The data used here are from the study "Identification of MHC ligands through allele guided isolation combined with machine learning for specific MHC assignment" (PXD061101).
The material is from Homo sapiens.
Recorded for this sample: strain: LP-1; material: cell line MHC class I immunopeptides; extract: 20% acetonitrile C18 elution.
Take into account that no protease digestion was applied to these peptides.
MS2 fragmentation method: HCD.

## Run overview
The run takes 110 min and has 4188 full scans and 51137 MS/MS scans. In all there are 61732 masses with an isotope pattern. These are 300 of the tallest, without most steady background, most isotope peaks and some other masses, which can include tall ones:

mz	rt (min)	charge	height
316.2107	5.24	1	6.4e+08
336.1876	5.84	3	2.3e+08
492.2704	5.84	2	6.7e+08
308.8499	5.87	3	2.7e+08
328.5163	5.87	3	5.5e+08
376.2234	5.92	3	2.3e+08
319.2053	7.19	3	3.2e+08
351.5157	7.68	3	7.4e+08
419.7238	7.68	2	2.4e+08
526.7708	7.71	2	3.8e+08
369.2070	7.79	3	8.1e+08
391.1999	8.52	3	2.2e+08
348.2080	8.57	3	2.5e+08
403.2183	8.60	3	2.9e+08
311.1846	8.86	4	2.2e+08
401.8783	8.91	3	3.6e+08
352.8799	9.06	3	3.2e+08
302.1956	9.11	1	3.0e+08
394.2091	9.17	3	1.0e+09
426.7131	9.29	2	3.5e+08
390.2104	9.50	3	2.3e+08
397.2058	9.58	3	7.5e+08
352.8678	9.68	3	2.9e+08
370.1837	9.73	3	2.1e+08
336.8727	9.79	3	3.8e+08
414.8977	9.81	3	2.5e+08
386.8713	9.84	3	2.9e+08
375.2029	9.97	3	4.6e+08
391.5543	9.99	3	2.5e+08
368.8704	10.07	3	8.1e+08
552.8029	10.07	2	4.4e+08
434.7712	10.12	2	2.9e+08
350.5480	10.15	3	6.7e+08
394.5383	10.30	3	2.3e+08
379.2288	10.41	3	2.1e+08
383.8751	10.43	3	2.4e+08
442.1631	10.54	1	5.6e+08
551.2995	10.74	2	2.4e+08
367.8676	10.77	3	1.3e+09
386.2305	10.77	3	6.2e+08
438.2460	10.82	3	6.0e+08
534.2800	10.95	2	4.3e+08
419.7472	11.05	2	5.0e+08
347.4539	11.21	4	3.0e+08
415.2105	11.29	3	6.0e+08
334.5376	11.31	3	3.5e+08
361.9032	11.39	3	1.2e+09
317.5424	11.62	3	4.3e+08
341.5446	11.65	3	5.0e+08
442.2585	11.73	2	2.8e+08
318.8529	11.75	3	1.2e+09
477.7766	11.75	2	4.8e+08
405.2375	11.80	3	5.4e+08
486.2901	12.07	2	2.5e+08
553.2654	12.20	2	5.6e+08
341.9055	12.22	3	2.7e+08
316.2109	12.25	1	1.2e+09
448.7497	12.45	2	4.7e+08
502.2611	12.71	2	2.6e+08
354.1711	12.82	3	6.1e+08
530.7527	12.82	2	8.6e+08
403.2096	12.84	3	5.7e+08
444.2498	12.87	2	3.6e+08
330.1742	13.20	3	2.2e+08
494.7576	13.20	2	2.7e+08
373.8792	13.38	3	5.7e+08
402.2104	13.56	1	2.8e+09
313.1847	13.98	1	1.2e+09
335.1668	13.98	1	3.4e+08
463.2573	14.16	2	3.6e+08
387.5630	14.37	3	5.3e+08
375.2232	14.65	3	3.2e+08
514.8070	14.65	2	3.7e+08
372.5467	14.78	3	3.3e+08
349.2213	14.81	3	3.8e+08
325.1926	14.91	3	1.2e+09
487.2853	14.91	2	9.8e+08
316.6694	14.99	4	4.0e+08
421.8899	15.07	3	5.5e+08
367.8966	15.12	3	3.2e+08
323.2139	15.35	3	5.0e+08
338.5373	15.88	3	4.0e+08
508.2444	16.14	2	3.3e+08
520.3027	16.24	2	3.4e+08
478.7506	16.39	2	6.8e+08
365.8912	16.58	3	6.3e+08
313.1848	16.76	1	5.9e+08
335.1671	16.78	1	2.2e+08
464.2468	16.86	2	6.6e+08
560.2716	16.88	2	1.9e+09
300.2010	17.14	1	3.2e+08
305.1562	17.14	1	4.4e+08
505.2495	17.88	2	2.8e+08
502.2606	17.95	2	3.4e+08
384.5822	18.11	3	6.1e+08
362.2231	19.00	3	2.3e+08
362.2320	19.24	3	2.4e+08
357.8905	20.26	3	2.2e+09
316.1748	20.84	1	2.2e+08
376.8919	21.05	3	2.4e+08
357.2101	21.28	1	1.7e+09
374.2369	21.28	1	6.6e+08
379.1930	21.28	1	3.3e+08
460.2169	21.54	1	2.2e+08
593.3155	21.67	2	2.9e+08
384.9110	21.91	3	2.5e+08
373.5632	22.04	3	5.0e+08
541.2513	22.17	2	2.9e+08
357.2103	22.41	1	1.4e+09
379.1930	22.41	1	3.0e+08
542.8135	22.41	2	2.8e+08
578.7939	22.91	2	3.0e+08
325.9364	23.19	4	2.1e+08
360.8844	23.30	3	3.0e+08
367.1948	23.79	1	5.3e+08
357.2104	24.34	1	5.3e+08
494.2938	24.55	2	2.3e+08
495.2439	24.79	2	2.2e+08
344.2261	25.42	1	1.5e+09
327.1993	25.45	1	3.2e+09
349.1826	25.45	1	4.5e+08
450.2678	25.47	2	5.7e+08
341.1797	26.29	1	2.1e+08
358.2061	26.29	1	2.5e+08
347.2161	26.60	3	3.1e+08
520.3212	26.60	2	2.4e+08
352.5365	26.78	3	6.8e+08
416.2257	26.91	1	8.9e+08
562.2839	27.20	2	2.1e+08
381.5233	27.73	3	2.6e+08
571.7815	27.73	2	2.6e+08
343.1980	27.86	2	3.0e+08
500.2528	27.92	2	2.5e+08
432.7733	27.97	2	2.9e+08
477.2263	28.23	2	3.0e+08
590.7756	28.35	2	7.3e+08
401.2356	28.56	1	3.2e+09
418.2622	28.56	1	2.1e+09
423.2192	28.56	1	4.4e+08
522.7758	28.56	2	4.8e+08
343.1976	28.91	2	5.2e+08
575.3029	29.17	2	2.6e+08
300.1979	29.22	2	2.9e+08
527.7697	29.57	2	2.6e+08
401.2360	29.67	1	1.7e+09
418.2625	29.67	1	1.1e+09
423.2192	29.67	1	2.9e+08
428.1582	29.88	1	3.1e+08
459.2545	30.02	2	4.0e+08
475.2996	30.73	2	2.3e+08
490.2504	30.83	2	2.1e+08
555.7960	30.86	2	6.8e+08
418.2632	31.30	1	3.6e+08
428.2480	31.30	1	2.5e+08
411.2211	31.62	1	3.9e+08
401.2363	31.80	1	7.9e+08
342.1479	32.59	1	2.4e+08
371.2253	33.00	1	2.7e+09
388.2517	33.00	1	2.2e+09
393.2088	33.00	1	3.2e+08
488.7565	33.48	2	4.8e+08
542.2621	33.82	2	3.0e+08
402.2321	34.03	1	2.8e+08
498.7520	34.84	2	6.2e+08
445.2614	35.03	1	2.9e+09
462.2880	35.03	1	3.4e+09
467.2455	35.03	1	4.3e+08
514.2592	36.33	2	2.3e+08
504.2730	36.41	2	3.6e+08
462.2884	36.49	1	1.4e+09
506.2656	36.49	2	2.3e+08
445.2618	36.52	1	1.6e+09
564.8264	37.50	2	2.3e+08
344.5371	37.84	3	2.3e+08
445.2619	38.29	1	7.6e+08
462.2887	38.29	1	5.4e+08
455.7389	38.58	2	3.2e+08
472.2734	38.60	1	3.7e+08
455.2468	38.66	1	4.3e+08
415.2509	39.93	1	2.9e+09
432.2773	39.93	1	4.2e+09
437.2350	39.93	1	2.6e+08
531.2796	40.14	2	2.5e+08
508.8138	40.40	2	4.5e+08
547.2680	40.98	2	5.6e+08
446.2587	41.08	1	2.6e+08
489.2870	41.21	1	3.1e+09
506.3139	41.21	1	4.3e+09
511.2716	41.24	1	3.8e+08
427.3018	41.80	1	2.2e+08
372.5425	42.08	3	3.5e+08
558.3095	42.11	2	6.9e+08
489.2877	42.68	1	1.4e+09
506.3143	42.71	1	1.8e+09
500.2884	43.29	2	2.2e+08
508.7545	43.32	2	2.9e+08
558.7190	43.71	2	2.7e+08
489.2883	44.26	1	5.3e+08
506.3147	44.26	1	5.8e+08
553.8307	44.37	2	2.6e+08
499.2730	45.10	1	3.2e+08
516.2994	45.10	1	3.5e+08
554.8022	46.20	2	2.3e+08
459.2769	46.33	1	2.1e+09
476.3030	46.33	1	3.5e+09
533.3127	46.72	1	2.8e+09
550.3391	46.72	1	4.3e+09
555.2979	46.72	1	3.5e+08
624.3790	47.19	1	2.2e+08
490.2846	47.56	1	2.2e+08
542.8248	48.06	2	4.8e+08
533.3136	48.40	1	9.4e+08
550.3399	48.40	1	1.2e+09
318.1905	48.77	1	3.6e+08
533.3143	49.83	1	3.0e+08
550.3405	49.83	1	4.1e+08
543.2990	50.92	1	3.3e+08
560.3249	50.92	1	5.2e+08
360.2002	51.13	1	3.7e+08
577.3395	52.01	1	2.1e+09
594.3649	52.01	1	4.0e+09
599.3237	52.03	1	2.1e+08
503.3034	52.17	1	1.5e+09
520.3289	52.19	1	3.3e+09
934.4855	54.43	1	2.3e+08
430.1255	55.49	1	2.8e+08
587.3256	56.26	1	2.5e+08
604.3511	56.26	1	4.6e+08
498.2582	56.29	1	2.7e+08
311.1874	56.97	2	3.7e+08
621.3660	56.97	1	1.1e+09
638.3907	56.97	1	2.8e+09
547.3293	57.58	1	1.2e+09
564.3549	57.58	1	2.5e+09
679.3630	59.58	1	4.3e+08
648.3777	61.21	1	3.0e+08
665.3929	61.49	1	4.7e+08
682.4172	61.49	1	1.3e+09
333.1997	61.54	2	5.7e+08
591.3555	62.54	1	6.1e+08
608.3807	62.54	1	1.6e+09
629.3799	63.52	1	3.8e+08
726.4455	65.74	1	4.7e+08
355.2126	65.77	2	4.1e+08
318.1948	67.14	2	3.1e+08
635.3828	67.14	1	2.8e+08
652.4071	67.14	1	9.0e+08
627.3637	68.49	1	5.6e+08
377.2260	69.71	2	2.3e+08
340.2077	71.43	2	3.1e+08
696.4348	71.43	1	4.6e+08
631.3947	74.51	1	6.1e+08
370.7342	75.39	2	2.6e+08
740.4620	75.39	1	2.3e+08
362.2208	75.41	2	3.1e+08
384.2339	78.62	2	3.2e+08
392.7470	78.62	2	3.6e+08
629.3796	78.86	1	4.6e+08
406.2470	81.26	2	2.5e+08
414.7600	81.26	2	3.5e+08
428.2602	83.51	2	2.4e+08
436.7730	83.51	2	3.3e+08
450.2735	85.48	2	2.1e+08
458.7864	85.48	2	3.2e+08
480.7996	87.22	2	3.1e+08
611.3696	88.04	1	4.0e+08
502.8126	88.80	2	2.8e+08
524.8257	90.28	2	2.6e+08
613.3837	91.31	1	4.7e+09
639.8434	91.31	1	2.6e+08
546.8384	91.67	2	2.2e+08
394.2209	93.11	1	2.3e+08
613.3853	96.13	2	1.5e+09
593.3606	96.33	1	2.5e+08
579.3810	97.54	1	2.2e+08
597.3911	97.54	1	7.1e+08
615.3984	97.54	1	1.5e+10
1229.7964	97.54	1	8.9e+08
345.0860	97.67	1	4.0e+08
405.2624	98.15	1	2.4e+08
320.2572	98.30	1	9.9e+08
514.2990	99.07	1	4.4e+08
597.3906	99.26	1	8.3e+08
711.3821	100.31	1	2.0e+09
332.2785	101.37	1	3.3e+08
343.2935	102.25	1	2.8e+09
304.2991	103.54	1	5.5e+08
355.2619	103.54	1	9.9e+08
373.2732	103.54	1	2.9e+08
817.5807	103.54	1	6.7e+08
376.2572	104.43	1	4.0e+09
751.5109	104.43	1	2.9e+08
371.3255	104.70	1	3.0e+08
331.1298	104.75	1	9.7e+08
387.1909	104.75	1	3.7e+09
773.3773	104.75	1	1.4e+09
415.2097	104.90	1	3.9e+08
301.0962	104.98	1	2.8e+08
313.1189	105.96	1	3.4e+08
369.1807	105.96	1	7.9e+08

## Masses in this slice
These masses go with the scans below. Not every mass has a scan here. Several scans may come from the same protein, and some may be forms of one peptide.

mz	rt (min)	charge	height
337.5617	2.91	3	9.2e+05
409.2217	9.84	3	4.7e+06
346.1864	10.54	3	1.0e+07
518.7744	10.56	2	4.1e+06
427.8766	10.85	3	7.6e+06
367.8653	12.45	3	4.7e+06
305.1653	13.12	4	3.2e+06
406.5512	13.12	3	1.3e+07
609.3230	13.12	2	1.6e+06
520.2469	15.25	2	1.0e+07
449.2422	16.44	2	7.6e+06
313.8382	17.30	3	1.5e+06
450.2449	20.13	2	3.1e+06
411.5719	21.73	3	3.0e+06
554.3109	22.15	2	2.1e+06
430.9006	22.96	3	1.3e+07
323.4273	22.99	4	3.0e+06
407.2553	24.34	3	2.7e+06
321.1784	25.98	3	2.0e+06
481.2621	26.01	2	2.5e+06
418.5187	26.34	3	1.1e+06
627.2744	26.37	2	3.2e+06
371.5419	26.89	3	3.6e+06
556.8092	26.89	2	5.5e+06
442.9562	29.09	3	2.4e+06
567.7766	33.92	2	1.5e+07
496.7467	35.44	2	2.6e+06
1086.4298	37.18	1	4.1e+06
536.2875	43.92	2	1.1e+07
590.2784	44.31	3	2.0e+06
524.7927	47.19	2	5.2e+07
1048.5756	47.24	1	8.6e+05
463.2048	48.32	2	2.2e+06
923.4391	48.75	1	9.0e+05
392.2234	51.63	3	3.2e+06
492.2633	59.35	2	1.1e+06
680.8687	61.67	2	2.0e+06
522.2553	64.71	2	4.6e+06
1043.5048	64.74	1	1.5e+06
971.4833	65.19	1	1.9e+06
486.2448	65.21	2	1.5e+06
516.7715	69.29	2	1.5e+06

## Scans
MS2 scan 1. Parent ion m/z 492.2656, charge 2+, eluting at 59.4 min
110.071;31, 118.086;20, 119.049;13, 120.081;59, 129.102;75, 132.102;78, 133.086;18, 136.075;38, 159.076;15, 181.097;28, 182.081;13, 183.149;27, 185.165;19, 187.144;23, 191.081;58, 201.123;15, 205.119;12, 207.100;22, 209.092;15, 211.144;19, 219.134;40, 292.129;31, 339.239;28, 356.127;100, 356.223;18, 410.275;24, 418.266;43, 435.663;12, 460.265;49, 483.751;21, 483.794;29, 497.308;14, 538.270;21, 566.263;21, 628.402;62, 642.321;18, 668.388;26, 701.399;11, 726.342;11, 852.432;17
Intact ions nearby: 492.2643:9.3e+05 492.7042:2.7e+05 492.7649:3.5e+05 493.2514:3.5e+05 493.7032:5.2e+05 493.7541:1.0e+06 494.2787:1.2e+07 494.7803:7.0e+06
Ions assigned: 132.102 y1 +L | 219.134 y2 +S | 418.266 y4 +KA | 628.402 y6 +PL | 209.092 b2 +[-17.0265]-QP | 356.127 b3 +M[+15.9949] | 566.263 b5 +PL | 852.432 b8 +KAS | 201.123 y2-H2O | 191.081 b2-H2O | 292.129 b3-CH4SO | 701.399 b7-CH4SO | 181.097 a2 | 538.270 a5 | 460.265 p-CH4SO++ | 483.751 p-NH3++ | 159.076 internal AS | 183.149 internal PL-CO | 211.144 internal PL | 339.239 internal PLK | 410.275 internal PLKA | 497.308 internal PLKAS
Interpretation: [-17.0265]-QPM[+15.9949]PLKASL
Reliability: 99%
Could also be: none found

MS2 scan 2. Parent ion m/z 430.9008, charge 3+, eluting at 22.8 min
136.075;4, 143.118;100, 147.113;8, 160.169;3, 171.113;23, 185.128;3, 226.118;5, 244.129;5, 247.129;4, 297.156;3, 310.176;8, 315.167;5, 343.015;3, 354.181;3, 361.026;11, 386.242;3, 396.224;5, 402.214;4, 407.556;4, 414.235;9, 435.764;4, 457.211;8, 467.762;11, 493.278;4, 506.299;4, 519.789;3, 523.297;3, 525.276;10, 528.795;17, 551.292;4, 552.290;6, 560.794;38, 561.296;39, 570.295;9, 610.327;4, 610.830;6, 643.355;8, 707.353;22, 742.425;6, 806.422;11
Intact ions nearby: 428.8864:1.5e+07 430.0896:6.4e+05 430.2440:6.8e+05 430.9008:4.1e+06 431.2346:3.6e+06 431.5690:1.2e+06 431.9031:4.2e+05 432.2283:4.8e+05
Ions assigned: 147.113 y1 +K | 310.176 y2 +Y | 457.211 y3 +M[+15.9949] | 570.295 y4 +L | 707.353 y5 +H | 354.181 y5++ | 806.422 y6 +V | 467.762 y7++ +K | 525.276 y8++ +D | 560.794 y9++ +A | 610.327 y10++ +V | 171.113 b2 +AV | 506.299 y4-CH4SO | 643.355 y5-CH4SO | 742.425 y6-CH4SO | 435.764 y7-CH4SO++ | 493.278 y8-CH4SO++ | 528.795 y9-CH4SO++ | 143.118 a2 | 244.129 internal DK | 315.167 internal ADK | 414.235 internal VADK | 136.075 Imm-Y | 561.296 y9++ isotope | 610.830 y10++ isotope
Interpretation: AVADKVHLM[+15.9949]YK
Reliability: 99%
Could also be: none found

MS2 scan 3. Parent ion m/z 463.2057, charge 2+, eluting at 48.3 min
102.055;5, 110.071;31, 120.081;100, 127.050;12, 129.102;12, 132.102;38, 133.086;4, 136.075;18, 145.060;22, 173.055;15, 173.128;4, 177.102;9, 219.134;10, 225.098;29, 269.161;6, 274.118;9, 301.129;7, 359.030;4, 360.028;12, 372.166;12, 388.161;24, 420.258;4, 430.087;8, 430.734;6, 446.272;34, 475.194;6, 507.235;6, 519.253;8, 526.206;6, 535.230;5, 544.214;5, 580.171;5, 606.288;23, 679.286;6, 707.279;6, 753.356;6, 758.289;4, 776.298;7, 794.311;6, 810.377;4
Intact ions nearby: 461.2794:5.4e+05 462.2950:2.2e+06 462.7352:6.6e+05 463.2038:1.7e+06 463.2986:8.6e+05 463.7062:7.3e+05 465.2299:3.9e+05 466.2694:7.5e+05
Ions assigned: 132.102 y1 +L | 219.134 y2 +S | 519.253 y4 +HY | 606.288 y5 +S | 753.356 y6 +F | 810.377 y7 +G | 173.055 b2 +DG | 544.214 b5 +FSH | 707.279 b6 +Y | 794.311 b7 +S | 526.206 b5-H2O | 776.298 b7-H2O | 145.060 a2 | 679.286 a6 | 225.098 internal SH | 301.129 internal HY | 372.166 internal FSH | 388.161 internal SHY | 475.194 internal SHYS | 535.230 internal FSHY | 110.071 Imm-H | 120.081 Imm-F | 136.075 Imm-Y
Interpretation: DGFSHYSL
Reliability: 99%
Could also be: none found

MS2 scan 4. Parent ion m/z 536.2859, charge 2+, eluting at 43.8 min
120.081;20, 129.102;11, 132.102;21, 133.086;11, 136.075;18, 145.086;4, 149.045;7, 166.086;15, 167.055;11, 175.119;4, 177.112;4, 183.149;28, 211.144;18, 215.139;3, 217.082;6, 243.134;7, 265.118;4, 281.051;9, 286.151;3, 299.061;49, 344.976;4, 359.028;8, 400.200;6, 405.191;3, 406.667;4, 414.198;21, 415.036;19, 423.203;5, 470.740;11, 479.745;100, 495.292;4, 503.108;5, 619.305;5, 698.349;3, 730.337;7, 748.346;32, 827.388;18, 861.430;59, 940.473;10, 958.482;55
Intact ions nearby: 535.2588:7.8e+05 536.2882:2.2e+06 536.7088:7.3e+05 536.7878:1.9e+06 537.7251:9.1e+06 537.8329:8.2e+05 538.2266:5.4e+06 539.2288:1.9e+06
Ions assigned: 132.102 y1 +L | 619.305 y5 | 748.346 y6 +E | 861.430 y7 +L | 958.482 y8 +P | 479.745 y8++ | 211.144 b2 +LP | 940.473 b8 | 470.740 b8++ | 243.134 y2-H2O | 730.337 y6-H2O | 183.149 a2 | 217.082 internal SE | 286.151 internal ER | 698.349 internal PLERDS
Interpretation: LPLERDSEL
Reliability: 95%
Could also be: none found

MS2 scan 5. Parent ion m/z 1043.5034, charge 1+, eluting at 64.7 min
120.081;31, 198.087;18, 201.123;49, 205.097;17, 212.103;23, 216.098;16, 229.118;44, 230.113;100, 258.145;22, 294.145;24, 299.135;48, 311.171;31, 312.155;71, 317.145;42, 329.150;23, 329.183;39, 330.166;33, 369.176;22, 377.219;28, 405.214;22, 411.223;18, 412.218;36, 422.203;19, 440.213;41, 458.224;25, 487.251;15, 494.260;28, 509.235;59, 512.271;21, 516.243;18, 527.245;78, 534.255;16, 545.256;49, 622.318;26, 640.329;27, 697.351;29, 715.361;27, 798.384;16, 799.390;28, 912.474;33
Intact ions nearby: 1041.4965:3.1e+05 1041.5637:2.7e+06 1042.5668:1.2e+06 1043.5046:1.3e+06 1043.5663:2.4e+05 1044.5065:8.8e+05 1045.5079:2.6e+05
Ions assigned: 329.150 y2 +FY | 229.118 b2 +EV | 330.166 b3 +T | 458.224 b4 +Q | 545.256 b5 +S | 715.361 b7 +LG | 440.213 b4-H2O | 527.245 b5-H2O | 640.329 b6-H2O | 697.351 b7-H2O | 201.123 a2 | 258.145 internal SLG | 299.135 internal TQS-H2O | 311.171 internal VTQ-H2O | 317.145 internal TQS | 329.183 internal VTQ | 405.214 internal SLGF | 120.081 Imm-F
Interpretation: EVTQSLGFY
Reliability: 99%
Could also be: none found

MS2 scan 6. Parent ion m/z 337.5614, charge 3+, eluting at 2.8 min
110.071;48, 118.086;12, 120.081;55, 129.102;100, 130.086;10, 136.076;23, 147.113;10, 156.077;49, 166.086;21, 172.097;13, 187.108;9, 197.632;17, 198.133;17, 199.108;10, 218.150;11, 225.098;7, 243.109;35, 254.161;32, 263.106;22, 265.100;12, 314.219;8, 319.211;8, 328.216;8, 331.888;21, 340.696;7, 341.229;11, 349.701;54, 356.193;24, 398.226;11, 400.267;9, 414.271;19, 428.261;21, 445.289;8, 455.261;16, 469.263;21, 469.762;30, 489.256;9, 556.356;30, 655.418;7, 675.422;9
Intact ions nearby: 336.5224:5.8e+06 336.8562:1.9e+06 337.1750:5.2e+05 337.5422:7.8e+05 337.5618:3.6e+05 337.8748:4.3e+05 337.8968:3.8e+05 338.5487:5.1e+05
Ions assigned: 147.113 y1 +K | 218.150 y2 +A | 414.271 y4 +PV | 655.418 y6 +IQ | 129.102 y1-H2O | 130.086 y1-NH3 | 331.888 p-NH3+++
Interpretation: KVKIQPVAK
Reliability: 90%
Could also be: none found

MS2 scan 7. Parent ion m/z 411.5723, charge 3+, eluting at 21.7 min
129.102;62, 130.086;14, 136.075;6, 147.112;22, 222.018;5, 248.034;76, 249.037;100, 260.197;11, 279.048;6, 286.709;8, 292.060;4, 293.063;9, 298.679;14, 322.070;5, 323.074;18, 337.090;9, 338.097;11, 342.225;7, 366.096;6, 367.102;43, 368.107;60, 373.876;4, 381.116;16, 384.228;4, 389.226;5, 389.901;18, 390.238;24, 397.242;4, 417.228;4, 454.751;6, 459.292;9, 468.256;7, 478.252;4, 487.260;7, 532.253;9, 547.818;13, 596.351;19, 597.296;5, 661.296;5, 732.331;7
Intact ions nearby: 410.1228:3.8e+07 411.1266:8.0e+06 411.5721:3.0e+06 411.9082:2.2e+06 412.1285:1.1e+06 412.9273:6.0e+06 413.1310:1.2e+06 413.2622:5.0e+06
Ions assigned: 147.112 y1 +K | 260.197 y2 +L | 286.709 y5++ +AKI | 417.228 b3 +RLM[+15.9949] | 532.253 b4 +D | 661.296 b5 +E | 732.331 b6 +A | 487.260 b8++ +KI | 129.102 y1-H2O | 130.086 y1-NH3 | 342.225 y6-H2O++ | 468.256 b4-CH4SO | 597.296 b5-CH4SO | 478.252 b8-H2O++ | 390.238 p-CH4SO+++
Interpretation: RLM[+15.9949]DEAKILK
Reliability: 99%
Could also be: none found

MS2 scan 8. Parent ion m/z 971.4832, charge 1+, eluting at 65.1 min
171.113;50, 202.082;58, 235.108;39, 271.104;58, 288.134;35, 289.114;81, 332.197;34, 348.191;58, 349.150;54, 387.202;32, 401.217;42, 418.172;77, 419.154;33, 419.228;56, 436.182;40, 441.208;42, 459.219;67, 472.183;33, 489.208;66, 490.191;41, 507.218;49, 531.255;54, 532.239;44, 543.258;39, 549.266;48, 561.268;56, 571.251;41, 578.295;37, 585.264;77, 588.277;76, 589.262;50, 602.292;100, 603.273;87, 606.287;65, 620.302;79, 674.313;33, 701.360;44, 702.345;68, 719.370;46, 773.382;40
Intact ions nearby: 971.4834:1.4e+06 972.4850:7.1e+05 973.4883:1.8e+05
Ions assigned: 171.113 b2 +AV | 459.219 b5 +SNS | 606.287 b6 +F | 719.370 b7 +L | 235.108 y2-H2O | 348.191 y3-H2O | 441.208 b5-H2O | 588.277 b6-H2O | 589.262 b6-NH3 | 701.360 b7-H2O | 702.345 b7-NH3 | 773.382 b8-NH3 | 578.295 a6 | 271.104 internal SNS-H2O | 289.114 internal SNS | 332.197 internal FLA | 349.150 internal NSF | 419.228 internal SFLA | 436.182 internal SNSF
Interpretation: AVSNSFLAY
Reliability: 90%
Could also be: none found

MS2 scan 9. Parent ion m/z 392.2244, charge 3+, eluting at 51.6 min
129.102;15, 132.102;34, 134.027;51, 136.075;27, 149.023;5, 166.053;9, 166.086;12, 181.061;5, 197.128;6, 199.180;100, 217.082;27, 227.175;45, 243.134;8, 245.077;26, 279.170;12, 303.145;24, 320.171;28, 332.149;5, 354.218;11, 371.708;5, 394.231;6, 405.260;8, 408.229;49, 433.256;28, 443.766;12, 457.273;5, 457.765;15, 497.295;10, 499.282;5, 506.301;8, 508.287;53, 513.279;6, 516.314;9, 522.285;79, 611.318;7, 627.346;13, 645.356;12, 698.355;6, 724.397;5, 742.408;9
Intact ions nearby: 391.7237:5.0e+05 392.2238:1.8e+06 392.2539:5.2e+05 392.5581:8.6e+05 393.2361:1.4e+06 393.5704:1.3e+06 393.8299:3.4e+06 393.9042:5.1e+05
Ions assigned: 132.102 y1 +L | 516.314 y4 +RVE | 645.356 y5 +E | 742.408 y6 +P | 371.708 y6++ | 506.301 y8++ +RL | 320.171 b2 +YR | 433.256 b3 +L | 408.229 b6++ +PER | 457.765 b7++ +V | 522.285 b8++ +E | 243.134 y2-H2O | 499.282 y4-NH3 | 627.346 y5-H2O | 724.397 y6-H2O | 497.295 y8-H2O++ | 303.145 b2-NH3 | 513.279 b4-NH3 | 405.260 a3 | 611.318 internal PERVE | 136.075 Imm-Y
Interpretation: YRLPERVEL
Reliability: 99%
Could also be: none found

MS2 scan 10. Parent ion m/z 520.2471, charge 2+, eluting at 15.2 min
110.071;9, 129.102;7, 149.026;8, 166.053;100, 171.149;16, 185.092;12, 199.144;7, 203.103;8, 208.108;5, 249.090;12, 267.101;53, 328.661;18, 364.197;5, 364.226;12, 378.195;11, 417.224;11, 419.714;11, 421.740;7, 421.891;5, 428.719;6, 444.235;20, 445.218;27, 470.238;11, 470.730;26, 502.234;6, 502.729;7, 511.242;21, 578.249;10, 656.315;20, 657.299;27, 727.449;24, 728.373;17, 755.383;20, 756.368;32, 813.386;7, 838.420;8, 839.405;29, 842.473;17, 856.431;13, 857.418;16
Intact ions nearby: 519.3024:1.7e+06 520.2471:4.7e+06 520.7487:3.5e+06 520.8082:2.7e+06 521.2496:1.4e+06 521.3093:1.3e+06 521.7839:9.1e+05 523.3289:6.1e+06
Ions assigned: 166.053 y1 +M[+15.9949] | 267.101 y2 +T | 578.249 y5 +PDV | 203.103 y2-CH4SO | 249.090 y2-H2O | 208.108 b2-H2O | 444.235 b4-H2O | 445.218 b4-NH3 | 656.315 b6-H2O | 657.299 b6-NH3 | 328.661 b6-H2O++ | 755.383 b7-H2O | 756.368 b7-NH3 | 378.195 b7-H2O++ | 856.431 b8-H2O | 857.418 b8-NH3 | 428.719 b8-H2O++ | 511.242 p-H2O++ | 110.071 Imm-H
Interpretation: QPVHPDVTM[+15.9949]
Reliability: 90%
Could also be: none found

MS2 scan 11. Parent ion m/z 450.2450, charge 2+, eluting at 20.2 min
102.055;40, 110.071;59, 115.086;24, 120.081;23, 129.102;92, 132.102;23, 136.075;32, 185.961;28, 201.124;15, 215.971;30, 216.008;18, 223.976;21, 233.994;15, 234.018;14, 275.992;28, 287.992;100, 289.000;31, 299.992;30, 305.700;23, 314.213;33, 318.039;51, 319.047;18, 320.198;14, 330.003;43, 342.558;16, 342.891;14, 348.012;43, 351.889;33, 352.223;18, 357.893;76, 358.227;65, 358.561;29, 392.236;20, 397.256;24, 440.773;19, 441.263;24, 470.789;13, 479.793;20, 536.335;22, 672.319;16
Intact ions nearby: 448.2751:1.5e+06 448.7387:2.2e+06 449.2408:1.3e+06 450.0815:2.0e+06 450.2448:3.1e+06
Ions assigned: -
Interpretation: unidentified

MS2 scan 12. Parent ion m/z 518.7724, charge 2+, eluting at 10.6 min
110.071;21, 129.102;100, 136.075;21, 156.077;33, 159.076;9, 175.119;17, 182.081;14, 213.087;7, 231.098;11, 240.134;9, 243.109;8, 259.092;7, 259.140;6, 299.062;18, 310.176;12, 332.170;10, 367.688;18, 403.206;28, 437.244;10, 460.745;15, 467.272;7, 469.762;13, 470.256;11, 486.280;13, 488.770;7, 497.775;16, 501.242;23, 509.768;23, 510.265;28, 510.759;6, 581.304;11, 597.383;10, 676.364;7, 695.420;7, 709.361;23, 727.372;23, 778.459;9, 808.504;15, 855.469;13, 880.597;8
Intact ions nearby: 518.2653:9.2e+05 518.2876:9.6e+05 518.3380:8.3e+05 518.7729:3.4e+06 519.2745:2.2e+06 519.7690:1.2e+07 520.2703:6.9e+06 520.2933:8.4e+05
Ions assigned: 182.081 y1 +Y | 310.176 y2 +K | 778.459 y6 | 259.092 b2 +EE | 727.372 b6 | 855.469 b7 +K | 581.304 b5-H2O | 709.361 b6-H2O | 231.098 a2 | 509.768 p-H2O++ | 510.265 p-NH3++ | 136.075 Imm-Y
Interpretation: EELRAQKY
Reliability: 90%
Could also be: none found

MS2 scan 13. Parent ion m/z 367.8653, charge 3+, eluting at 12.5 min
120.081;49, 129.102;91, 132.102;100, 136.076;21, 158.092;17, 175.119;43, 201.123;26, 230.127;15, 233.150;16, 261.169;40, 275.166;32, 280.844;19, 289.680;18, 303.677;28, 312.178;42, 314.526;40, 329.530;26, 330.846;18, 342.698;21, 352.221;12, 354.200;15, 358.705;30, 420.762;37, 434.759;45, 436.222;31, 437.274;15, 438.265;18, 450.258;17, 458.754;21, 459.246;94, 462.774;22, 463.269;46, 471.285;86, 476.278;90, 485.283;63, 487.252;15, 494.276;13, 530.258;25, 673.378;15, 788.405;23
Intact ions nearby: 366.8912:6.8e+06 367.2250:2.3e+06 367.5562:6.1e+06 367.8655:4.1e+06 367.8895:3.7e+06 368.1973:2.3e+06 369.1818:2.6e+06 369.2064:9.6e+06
Ions assigned: 175.119 y1 +R | 312.178 y2 +H | 459.246 y3 +F | 230.127 y3++ | 673.378 y5 +TI | 788.405 y6 +D | 458.754 y7++ +K | 494.276 y8++ +A | 530.258 b5 | 158.092 a2 | 120.081 Imm-F
Interpretation: NAKDTIFHR
Reliability: 99%
Could also be: none found

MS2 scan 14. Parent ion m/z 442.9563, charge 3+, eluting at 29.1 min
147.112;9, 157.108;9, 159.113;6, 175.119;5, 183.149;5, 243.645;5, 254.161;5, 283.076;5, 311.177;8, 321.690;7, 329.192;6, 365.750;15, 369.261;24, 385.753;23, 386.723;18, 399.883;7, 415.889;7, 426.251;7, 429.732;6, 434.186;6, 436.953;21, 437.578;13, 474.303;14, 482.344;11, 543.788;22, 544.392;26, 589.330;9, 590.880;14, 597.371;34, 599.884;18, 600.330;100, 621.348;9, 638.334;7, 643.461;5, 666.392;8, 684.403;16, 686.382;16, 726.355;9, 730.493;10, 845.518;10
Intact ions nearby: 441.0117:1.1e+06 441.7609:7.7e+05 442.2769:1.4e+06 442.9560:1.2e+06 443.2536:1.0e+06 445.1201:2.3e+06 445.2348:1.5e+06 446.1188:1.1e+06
Ions assigned: 147.112 y1 +K | 544.392 y4 +LRK | 643.461 y5 +V | 730.493 y6 +S | 365.750 y6++ | 845.518 y7 +D | 369.261 b3 +RVL | 482.344 b4 +I | 597.371 b5 +D | 684.403 b6 +S | 590.880 b10++ | 666.392 b6-H2O | 436.953 p-H2O+++
Interpretation: RVLIDSVLRKK
Reliability: 99%
Could also be: none found

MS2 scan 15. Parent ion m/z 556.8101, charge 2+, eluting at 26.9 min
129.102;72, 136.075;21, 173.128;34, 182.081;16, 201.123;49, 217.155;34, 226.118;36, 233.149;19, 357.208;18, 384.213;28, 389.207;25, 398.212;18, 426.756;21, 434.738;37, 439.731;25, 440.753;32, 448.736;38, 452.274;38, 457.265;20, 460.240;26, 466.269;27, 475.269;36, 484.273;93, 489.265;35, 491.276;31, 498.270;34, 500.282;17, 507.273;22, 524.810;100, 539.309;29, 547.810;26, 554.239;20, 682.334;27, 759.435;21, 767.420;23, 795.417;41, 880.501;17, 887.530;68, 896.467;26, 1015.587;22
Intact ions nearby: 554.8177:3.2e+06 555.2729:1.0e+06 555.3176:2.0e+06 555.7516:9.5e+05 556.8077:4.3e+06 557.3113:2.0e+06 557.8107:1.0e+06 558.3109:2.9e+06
Ions assigned: 217.155 y2 +VV | 554.239 b4 | 682.334 b5 +K | 795.417 b6 +L | 398.212 b6++ | 896.467 b7 +T | 448.736 b7++ | 498.270 b8++ +V | 389.207 b6-H2O++ | 439.731 b7-H2O++ | 489.265 b8-H2O++ | 524.810 p-CH4SO++ | 136.075 Imm-Y
Interpretation: SRYM[+15.9949]KLTVV
Reliability: 99%
Could also be: none found
Further peaks fit a co-eluting peptide: PQKQREITL (2+), giving 226.118 b2 | 233.149 y2 | 759.435 y6 | 767.420 b6 | 880.501 b7 | 887.530 y7 | 1015.587 y8

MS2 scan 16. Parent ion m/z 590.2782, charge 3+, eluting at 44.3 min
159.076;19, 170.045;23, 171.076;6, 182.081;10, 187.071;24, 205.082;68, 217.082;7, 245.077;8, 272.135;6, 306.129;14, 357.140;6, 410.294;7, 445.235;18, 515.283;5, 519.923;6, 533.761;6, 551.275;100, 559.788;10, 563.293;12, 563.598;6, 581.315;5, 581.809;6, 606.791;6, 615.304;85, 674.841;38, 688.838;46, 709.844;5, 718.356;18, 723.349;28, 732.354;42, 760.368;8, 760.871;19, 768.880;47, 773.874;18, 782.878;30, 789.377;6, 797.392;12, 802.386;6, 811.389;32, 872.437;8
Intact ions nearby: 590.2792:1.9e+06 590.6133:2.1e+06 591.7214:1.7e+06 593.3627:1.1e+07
Ions assigned: 205.082 y2 +GE | 306.129 y3 +T | 272.135 b2 +RD | 445.235 b7++ | 551.275 b9++ +PD | 615.304 b10++ +Q | 688.838 b11++ +F | 732.354 b12++ +S | 782.878 b13++ +T | 811.389 b14++ +G | 187.071 y2-H2O | 872.437 b7-NH3 | 606.791 b10-NH3++ | 723.349 b12-H2O++ | 773.874 b13-H2O++ | 802.386 b14-H2O++ | 159.076 internal TG
Interpretation: RDLNRSFPDQFSTGE
Reliability: 99%
Could also be: none found

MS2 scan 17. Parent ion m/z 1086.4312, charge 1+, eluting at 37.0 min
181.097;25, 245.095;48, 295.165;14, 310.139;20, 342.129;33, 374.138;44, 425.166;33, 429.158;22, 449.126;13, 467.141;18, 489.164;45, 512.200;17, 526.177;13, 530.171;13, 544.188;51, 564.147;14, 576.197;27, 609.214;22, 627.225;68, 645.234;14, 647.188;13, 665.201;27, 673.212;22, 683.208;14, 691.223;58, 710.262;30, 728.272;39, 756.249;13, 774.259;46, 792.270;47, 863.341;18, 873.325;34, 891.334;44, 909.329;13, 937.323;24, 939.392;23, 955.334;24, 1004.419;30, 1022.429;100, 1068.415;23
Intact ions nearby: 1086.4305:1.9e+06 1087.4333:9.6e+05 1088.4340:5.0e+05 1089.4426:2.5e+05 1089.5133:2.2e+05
Ions assigned: 295.165 y2 +YL | 939.392 y8 | 245.095 b2 +M[+15.9949]P | 374.138 b3 +E | 489.164 b4 +D | 576.197 b5 +S | 691.223 b6 +D | 792.270 b7 +T | 955.334 b8 +Y | 181.097 b2-CH4SO | 310.139 b3-CH4SO | 425.166 b4-CH4SO | 512.200 b5-CH4SO | 627.225 b6-CH4SO | 673.212 b6-H2O | 728.272 b7-CH4SO | 774.259 b7-H2O | 891.334 b8-CH4SO | 937.323 b8-H2O | 1022.429 p-CH4SO | 1068.415 p-H2O | 342.129 internal PED | 429.158 internal PEDS | 544.188 internal PEDSD | 645.234 internal PEDSDT
Interpretation: M[+15.9949]PEDSDTYL
Reliability: 99%
Could also be: none found

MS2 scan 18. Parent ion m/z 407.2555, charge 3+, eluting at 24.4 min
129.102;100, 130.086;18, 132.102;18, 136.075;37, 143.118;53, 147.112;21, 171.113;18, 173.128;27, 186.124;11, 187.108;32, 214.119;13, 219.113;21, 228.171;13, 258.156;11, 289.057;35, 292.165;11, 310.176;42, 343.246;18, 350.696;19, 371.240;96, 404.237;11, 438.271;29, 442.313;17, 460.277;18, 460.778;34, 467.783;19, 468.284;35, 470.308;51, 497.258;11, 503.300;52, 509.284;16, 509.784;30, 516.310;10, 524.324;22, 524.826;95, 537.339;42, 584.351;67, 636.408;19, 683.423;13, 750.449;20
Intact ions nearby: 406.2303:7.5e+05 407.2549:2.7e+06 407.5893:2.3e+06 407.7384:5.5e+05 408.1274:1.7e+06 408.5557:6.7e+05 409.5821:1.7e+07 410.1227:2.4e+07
Ions assigned: 147.112 y1 +K | 310.176 y2 +Y | 438.271 y3 +K | 537.339 y4 +V | 636.408 y5 +V | 750.449 y6 +N | 258.156 b2 +RT | 371.240 b3 +L | 186.124 b3++ | 470.308 b4 +V | 584.351 b5 +N | 683.423 b6 +V | 129.102 y1-H2O | 130.086 y1-NH3 | 292.165 y2-H2O | 343.246 a3 | 442.313 a4 | 214.119 internal VN | 228.171 internal VK | 136.075 Imm-Y
Interpretation: RTLVNVVKYK
Reliability: 99%
Could also be: none found

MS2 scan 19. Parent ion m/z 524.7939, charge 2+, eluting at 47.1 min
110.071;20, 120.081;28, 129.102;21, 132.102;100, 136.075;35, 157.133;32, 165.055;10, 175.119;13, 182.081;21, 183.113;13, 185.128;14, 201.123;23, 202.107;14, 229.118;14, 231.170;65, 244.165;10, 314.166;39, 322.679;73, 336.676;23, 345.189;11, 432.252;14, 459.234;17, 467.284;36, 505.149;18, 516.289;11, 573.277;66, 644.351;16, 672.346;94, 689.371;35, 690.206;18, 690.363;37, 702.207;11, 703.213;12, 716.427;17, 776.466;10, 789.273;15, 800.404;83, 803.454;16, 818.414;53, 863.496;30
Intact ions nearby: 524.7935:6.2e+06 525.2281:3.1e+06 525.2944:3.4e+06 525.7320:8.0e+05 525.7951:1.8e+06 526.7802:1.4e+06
Ions assigned: 132.102 y1 +L | 231.170 y2 +V | 690.363 b6 | 818.414 b7 +Q | 459.234 b4-H2O | 573.277 b5-H2O | 672.346 b6-H2O | 336.676 b6-H2O++ | 800.404 b7-H2O | 516.289 p-NH3++ | 689.371 internal PLHNVQ | 110.071 Imm-H
Interpretation: EPLHNVQVL
Reliability: 85%
Could also be: none found

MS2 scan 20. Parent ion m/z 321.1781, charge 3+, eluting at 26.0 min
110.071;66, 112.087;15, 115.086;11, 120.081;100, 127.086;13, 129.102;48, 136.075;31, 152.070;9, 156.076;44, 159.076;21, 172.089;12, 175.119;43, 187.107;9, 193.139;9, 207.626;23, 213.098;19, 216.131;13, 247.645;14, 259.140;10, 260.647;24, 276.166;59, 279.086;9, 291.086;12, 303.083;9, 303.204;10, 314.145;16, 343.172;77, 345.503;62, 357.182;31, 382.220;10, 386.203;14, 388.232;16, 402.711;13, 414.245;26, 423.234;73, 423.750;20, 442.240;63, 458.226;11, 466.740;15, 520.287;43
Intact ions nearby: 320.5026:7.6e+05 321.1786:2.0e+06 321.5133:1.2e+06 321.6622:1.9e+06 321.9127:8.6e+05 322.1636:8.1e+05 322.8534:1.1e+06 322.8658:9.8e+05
Ions assigned: 175.119 y1 +R | 276.166 y2 +T | 423.234 y3 +F | 520.287 y4 +P | 260.647 y4++ | 388.232 y6++ +RV | 423.750 y7++ +A | 343.172 b3 +DAR | 172.089 b3++ | 442.240 b4 +V | 259.140 y2-NH3 | 159.076 a2 | 414.245 a4 | 112.087 Imm-R-NH3 | 120.081 Imm-F
Interpretation: DARVPFTR
Reliability: 99%
Could also be: none found

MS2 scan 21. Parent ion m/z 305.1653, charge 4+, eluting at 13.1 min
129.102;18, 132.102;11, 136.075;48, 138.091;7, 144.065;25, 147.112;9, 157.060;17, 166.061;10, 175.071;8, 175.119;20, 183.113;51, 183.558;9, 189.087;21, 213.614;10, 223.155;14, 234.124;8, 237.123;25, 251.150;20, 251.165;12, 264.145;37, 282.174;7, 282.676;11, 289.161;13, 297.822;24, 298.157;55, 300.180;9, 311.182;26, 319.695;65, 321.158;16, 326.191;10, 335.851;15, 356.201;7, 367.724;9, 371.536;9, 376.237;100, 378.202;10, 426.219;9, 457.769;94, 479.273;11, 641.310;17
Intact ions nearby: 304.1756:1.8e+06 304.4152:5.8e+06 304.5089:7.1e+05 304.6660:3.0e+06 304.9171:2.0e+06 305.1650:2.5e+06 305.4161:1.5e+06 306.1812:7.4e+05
Ions assigned: 175.119 y1 +R | 251.165 y4++ +RVA | 319.695 y5++ +H | 376.237 y6++ +L | 457.769 y7++ +Y | 311.182 y5-NH3++ | 367.724 y6-NH3++ | 175.071 a2 | 223.155 internal LH-CO | 251.150 internal LH | 378.202 internal TYL | 136.075 Imm-Y
Interpretation: SDTYLHRVAR
Reliability: 99%
Could also be: none found

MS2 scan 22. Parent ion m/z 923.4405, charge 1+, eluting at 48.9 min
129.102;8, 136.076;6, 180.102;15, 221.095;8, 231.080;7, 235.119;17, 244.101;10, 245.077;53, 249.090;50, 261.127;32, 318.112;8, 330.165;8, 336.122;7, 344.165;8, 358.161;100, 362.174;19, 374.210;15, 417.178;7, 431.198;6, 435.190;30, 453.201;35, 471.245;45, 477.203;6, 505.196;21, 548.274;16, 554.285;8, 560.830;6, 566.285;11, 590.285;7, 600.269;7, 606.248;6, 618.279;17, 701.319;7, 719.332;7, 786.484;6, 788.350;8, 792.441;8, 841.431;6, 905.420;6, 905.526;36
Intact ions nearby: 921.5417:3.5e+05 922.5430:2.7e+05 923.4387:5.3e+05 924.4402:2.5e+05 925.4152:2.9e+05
Ions assigned: 453.201 y4 | 566.285 y5 +I | 245.077 b2 +DE | 358.161 b3 +I | 471.245 b4 +I | 618.279 b5 +M[+15.9949] | 719.332 b6 +T | 435.190 y4-H2O | 548.274 y5-H2O | 554.285 b5-CH4SO | 600.269 b5-H2O | 701.319 b6-H2O | 788.350 b7-H2O | 330.165 a3 | 590.285 a5 | 905.420 p-H2O | 221.095 internal M[+15.9949]T-CO | 231.080 internal M[+15.9949]T-H2O | 249.090 internal M[+15.9949]T | 261.127 internal IM[+15.9949] | 318.112 internal M[+15.9949]TS-H2O | 336.122 internal M[+15.9949]TS | 344.165 internal IM[+15.9949]T-H2O | 362.174 internal IM[+15.9949]T | 374.210 internal IIM[+15.9949]
Interpretation: DEIIM[+15.9949]TSV
Reliability: 99%
Could also be: none found

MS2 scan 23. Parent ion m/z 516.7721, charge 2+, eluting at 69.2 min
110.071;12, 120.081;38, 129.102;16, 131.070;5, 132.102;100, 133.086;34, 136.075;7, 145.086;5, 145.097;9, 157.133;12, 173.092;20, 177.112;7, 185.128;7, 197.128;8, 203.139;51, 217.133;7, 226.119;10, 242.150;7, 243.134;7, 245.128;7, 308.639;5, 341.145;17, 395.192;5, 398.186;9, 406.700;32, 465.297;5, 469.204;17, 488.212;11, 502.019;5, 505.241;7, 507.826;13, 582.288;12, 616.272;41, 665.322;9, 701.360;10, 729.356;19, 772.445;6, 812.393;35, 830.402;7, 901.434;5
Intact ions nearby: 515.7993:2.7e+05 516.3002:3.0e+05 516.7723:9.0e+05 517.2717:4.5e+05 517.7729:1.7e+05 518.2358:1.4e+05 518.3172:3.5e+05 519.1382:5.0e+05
Ions assigned: 132.102 y1 +L | 203.139 y2 +A | 245.128 b2 +FP | 488.212 b4 +QD | 616.272 b5 +Q | 729.356 b6 +L | 830.402 b7 +T | 901.434 b8 +A | 185.128 y2-H2O | 812.393 b7-H2O | 217.133 a2 | 701.360 a6 | 145.097 internal TA-CO | 173.092 internal TA | 226.119 internal PQ | 242.150 internal QL | 341.145 internal PQD | 469.204 internal PQDQ | 582.288 internal PQDQL | 120.081 Imm-F
Interpretation: FPQDQLTAL
Reliability: 99%
Could also be: none found

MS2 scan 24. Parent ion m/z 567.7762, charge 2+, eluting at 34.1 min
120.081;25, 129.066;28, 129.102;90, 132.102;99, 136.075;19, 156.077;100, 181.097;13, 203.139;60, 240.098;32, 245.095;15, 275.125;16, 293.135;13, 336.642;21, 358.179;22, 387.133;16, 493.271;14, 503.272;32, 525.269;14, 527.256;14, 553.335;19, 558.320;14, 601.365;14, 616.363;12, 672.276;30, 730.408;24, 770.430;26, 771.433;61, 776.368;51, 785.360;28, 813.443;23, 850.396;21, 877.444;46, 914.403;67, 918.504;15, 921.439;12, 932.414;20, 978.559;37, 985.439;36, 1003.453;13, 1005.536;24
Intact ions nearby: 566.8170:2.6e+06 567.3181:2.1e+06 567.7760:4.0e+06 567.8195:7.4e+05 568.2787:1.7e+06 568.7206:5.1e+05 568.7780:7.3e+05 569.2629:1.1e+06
Ions assigned: 132.102 y1 +L | 203.139 y2 +A | 601.365 y5 +RLE | 730.408 y6 +E | 877.444 y7 +M[+15.9949] | 932.414 b7 | 1003.453 b8 +A | 813.443 y7-CH4SO | 240.098 b2-H2O | 387.133 b3-H2O | 672.276 b5-H2O | 336.642 b5-H2O++ | 785.360 b6-H2O | 914.403 b7-H2O | 985.439 b8-H2O
Interpretation: EQM[+15.9949]ERLEAL
Reliability: 99%
Could also be: none found

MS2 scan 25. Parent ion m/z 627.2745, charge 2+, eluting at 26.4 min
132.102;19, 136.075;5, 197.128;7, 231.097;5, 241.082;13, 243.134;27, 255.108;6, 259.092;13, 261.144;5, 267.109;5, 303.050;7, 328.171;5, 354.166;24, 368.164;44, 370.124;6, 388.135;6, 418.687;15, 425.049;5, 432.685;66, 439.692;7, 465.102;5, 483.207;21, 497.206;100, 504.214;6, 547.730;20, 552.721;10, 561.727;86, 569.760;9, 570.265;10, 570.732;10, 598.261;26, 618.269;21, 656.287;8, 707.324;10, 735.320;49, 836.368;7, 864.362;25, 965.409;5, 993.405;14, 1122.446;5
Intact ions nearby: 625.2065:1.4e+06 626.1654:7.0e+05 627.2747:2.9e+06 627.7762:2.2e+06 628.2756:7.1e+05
Ions assigned: 132.102 y1 +L | 261.144 y2 +E | 656.287 y5 +HEE | 569.760 y8++ +RYY | 598.261 b4 | 735.320 b5 +H | 368.164 b5++ | 864.362 b6 +E | 432.685 b6++ | 993.405 b7 +E | 497.206 b7++ | 1122.446 b8 +E | 561.727 b8++ | 243.134 y2-H2O | 255.108 b2-NH3 | 552.721 b8-H2O++ | 570.265 a4 | 707.324 a5 | 836.368 a6 | 965.409 a7 | 618.269 p-H2O++ | 231.097 internal EE-CO | 241.082 internal EE-H2O | 259.092 internal EE | 267.109 internal HE | 370.124 internal EEE-H2O | 388.135 internal EEE | 136.075 Imm-Y
Interpretation: DRYYHEEEL
Reliability: 99%
Could also be: none found

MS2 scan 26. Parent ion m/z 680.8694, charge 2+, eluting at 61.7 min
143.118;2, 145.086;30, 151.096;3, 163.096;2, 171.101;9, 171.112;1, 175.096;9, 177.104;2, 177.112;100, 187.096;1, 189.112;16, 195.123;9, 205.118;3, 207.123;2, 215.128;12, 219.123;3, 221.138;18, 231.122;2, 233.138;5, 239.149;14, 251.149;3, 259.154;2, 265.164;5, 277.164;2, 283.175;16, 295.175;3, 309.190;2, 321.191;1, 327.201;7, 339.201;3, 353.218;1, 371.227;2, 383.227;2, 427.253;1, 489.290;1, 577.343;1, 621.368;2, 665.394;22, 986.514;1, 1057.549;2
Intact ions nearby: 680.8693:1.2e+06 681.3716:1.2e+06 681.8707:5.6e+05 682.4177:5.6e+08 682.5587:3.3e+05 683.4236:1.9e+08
Ions assigned: 205.118 y2 +VS | 171.112 b2 +AV | 371.227 b4 +TV | 986.514 b10 | 1057.549 b11 +A | 353.218 b4-H2O | 143.118 a2
Interpretation: AVTVETLSGQAVVS
Reliability: 90%
Could also be: none found

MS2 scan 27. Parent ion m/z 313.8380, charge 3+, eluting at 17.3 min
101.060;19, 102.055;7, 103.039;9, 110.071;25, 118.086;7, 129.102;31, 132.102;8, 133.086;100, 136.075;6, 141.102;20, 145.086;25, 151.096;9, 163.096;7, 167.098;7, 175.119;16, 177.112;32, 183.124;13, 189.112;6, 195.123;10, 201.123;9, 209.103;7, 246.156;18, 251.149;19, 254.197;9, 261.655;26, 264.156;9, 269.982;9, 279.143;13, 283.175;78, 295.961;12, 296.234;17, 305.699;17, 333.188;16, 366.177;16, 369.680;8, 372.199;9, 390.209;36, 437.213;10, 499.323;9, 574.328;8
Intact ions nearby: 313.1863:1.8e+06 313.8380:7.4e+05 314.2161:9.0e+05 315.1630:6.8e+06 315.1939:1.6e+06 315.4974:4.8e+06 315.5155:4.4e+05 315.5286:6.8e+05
Ions assigned: 175.119 y1 +R | 246.156 y2 +A | 333.188 y3 +S | 167.098 y3++ | 390.209 y4 +G | 574.328 y6 +AL | 366.177 b3 +DLH | 437.213 b4 +A | 372.199 y4-H2O | 201.123 a2 | 110.071 Imm-H
Interpretation: DLHALGSAR
Reliability: 99%
Could also be: none found

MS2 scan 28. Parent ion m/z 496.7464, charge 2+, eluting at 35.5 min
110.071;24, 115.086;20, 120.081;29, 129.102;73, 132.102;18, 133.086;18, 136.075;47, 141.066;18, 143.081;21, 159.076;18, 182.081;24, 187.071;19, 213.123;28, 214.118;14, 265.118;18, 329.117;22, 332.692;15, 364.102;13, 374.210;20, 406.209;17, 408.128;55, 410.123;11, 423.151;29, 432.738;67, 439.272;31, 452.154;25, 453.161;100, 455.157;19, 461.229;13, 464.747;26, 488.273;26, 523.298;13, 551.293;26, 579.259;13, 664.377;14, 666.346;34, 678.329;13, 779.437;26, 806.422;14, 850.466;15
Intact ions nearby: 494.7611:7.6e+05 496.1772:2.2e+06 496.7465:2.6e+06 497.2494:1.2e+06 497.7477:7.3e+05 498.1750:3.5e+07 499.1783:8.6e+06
Ions assigned: 182.081 y1 +Y | 329.117 y2 +M[+15.9949] | 579.259 y4 +HL | 678.329 y5 +V | 806.422 y6 +K | 461.229 y7++ +D | 187.071 b2 +AD | 551.293 b5 +KVH | 664.377 b6 +L | 332.692 b6++ | 406.209 b7++ +M[+15.9949] | 265.118 y2-CH4SO | 159.076 a2 | 523.298 a5 | 464.747 p-CH4SO++ | 110.071 Imm-H | 136.075 Imm-Y
Interpretation: ADKVHLM[+15.9949]Y
Reliability: 99%
Could also be: none found

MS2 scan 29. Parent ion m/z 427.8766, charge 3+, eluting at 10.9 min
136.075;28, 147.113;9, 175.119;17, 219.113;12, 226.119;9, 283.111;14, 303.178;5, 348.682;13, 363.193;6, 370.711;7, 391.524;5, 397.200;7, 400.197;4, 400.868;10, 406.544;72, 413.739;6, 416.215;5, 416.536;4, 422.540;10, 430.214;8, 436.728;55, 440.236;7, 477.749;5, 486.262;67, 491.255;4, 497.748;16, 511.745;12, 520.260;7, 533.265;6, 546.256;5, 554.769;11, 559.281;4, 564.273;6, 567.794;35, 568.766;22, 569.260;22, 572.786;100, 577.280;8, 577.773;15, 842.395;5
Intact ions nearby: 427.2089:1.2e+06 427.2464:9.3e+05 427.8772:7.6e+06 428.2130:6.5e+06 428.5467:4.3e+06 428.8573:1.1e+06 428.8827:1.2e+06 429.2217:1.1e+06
Ions assigned: 175.119 y1 +R | 303.178 y2 +Q | 440.236 y3 +H | 363.193 y5++ +RE | 436.728 y6++ +F | 486.262 y7++ +V | 567.794 y8++ +Y | 477.749 y7-NH3++ | 559.281 y8-NH3++ | 283.111 a2 | 406.544 p-CH4SO+++ | 136.075 Imm-Y
Interpretation: M[+15.9949]YVFREHQR
Reliability: 99%
Could also be: none found

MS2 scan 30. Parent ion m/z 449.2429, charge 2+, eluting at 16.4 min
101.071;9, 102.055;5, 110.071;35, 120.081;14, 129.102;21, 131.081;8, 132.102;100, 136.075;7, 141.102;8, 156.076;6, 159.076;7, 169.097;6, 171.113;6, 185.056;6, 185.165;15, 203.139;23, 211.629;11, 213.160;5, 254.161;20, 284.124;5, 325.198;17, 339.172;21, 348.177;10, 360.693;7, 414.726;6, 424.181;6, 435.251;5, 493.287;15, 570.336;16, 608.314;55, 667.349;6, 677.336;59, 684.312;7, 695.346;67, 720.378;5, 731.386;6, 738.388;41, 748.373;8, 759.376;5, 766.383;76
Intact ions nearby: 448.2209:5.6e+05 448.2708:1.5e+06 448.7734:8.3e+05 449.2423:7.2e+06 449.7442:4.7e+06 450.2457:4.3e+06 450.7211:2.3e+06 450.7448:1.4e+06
Ions assigned: 132.102 y1 +L | 203.139 y2 +A | 254.161 b2 +RP | 325.198 b3 +A | 211.629 b4++ +P | 493.287 b5 +A | 608.314 b6 +D | 695.346 b7 +S | 348.177 b7++ | 766.383 b8 +A | 677.336 b7-H2O | 339.172 b7-H2O++ | 748.373 b8-H2O | 667.349 a7 | 738.388 a8 | 131.081 internal SA-CO | 141.102 internal PA-CO | 159.076 internal SA | 169.097 internal PA | 284.124 internal PAD
Interpretation: RPAPADSAL
Reliability: 99%
Could also be: none found

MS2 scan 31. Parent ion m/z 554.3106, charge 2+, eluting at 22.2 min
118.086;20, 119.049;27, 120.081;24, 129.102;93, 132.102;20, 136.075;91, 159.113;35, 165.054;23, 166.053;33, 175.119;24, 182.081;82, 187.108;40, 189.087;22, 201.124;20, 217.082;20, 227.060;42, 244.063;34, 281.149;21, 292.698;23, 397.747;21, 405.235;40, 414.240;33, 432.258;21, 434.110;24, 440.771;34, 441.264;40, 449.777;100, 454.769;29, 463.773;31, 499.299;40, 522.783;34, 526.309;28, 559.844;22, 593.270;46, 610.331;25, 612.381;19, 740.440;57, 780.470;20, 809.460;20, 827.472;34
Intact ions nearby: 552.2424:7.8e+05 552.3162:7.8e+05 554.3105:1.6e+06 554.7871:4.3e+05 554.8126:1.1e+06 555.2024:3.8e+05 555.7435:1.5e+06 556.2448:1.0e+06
Ions assigned: 182.081 y1 +Y | 281.149 y2 +V | 499.299 b4 | 612.381 b5 +I | 740.440 b6 +Q | 827.472 b7 +S | 414.240 b7++ | 463.773 b8++ +V | 809.460 b7-H2O | 405.235 b7-H2O++ | 454.769 b8-H2O++ | 136.075 Imm-Y
Interpretation: RVKDIQSVY
Reliability: 99%
Could also be: none found

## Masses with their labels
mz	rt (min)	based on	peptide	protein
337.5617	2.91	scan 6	KVKIQPVAK	EDC4
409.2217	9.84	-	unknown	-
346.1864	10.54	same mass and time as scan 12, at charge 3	EELRAQKY	BUB1
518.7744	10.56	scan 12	EELRAQKY	BUB1
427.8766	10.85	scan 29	M[+15.9949]YVFREHQR	ICAM3
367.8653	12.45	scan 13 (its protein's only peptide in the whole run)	NAKDTIFHR	BRPF3 (rests on one peptide)
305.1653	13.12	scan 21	SDTYLHRVAR	DDX39B (or a close relative)
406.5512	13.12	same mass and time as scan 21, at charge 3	SDTYLHRVAR	DDX39B (or a close relative)
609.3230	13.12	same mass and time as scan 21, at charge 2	SDTYLHRVAR	DDX39B (or a close relative)
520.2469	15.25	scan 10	QPVHPDVTM[+15.9949]	PIAS3
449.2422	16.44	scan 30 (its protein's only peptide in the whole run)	RPAPADSAL	KISS1R (rests on one peptide)
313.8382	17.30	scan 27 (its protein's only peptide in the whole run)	DLHALGSAR	FTL (rests on one peptide)
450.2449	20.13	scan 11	unknown	-
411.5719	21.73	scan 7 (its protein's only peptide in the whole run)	RLM[+15.9949]DEAKILK	PBK (rests on one peptide)
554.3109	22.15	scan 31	RVKDIQSVY	DCLRE1C
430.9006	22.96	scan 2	AVADKVHLM[+15.9949]YK	TRIM25
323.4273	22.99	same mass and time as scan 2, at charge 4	AVADKVHLM[+15.9949]YK	TRIM25
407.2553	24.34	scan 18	RTLVNVVKYK	GTF2E1
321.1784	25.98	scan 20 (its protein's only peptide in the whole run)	DARVPFTR	ZSWIM4 (rests on one peptide)
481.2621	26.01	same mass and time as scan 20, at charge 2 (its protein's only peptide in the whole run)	DARVPFTR	ZSWIM4 (rests on one peptide)
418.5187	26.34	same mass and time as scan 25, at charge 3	DRYYHEEEL	CPD
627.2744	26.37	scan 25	DRYYHEEEL	CPD
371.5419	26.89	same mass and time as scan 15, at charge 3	SRYM[+15.9949]KLTVV	SEC24C
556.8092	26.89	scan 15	SRYM[+15.9949]KLTVV	SEC24C
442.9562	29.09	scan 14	RVLIDSVLRKK	DHX29
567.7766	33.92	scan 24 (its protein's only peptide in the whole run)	EQM[+15.9949]ERLEAL	CLTA (rests on one peptide)
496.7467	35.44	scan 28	ADKVHLM[+15.9949]Y	TRIM25
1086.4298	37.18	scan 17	M[+15.9949]PEDSDTYL	DDX39B (or a close relative)
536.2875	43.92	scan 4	LPLERDSEL	UBR5
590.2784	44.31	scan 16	RDLNRSFPDQFSTGE	CPD
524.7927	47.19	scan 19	EPLHNVQVL	BUB1
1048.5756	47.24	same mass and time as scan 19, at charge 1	EPLHNVQVL	BUB1
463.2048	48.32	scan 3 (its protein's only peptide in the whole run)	DGFSHYSL	CLSTN3 (rests on one peptide)
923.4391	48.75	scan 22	DEIIM[+15.9949]TSV	RELN
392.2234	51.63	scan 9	YRLPERVEL	ICAM3
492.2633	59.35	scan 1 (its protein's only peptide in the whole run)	[-17.0265]-QPM[+15.9949]PLKASL	TMED5 (rests on one peptide)
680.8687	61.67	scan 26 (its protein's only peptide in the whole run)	AVTVETLSGQAVVS	LRP10 (rests on one peptide)
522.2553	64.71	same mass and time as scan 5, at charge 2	EVTQSLGFY	RELN
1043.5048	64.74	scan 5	EVTQSLGFY	RELN
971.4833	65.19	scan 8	AVSNSFLAY	EDC4
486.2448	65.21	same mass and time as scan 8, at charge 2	AVSNSFLAY	EDC4
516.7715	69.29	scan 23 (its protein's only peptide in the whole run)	FPQDQLTAL	MDH2 (rests on one peptide)

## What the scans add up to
- Scans 2 and 28: 2 peptides of E3 ubiquitin/ISG15 ligase TRIM25 (TRIM25, Q14258). These scans cover residues 592-602 of its 630 residues.
- Scans 5 and 22: 2 peptides of Reelin (RELN, P78509). These scans cover residues 857-864 and 878-886 of its 3460 residues.
- Scans 6 and 8: 2 peptides of Enhancer of mRNA-decapping protein 4 (EDC4, Q6P2E9). These scans cover residues 117-125 and 139-147 of its 1401 residues.
- Scans 9 and 29: 2 peptides of Intercellular adhesion molecule 3 (ICAM3, P32942). These scans cover residues 114-122 and 507-515 of its 547 residues.
- Scans 12 and 19: 2 peptides of Mitotic checkpoint serine/threonine-protein kinase BUB1 (BUB1, O43683). These scans cover residues 160-168 and 252-259 of its 1085 residues.
- Scans 16 and 25: 2 peptides of Carboxypeptidase D (CPD, O75976). These scans cover residues 56-64 and 214-228 of its 1380 residues.
- Scans 17 and 21: 2 peptides of Spliceosome RNA helicase DDX39B (DDX39B, Q13838). These scans cover residues 364-377 of its 428 residues. Each could also come from a close relative.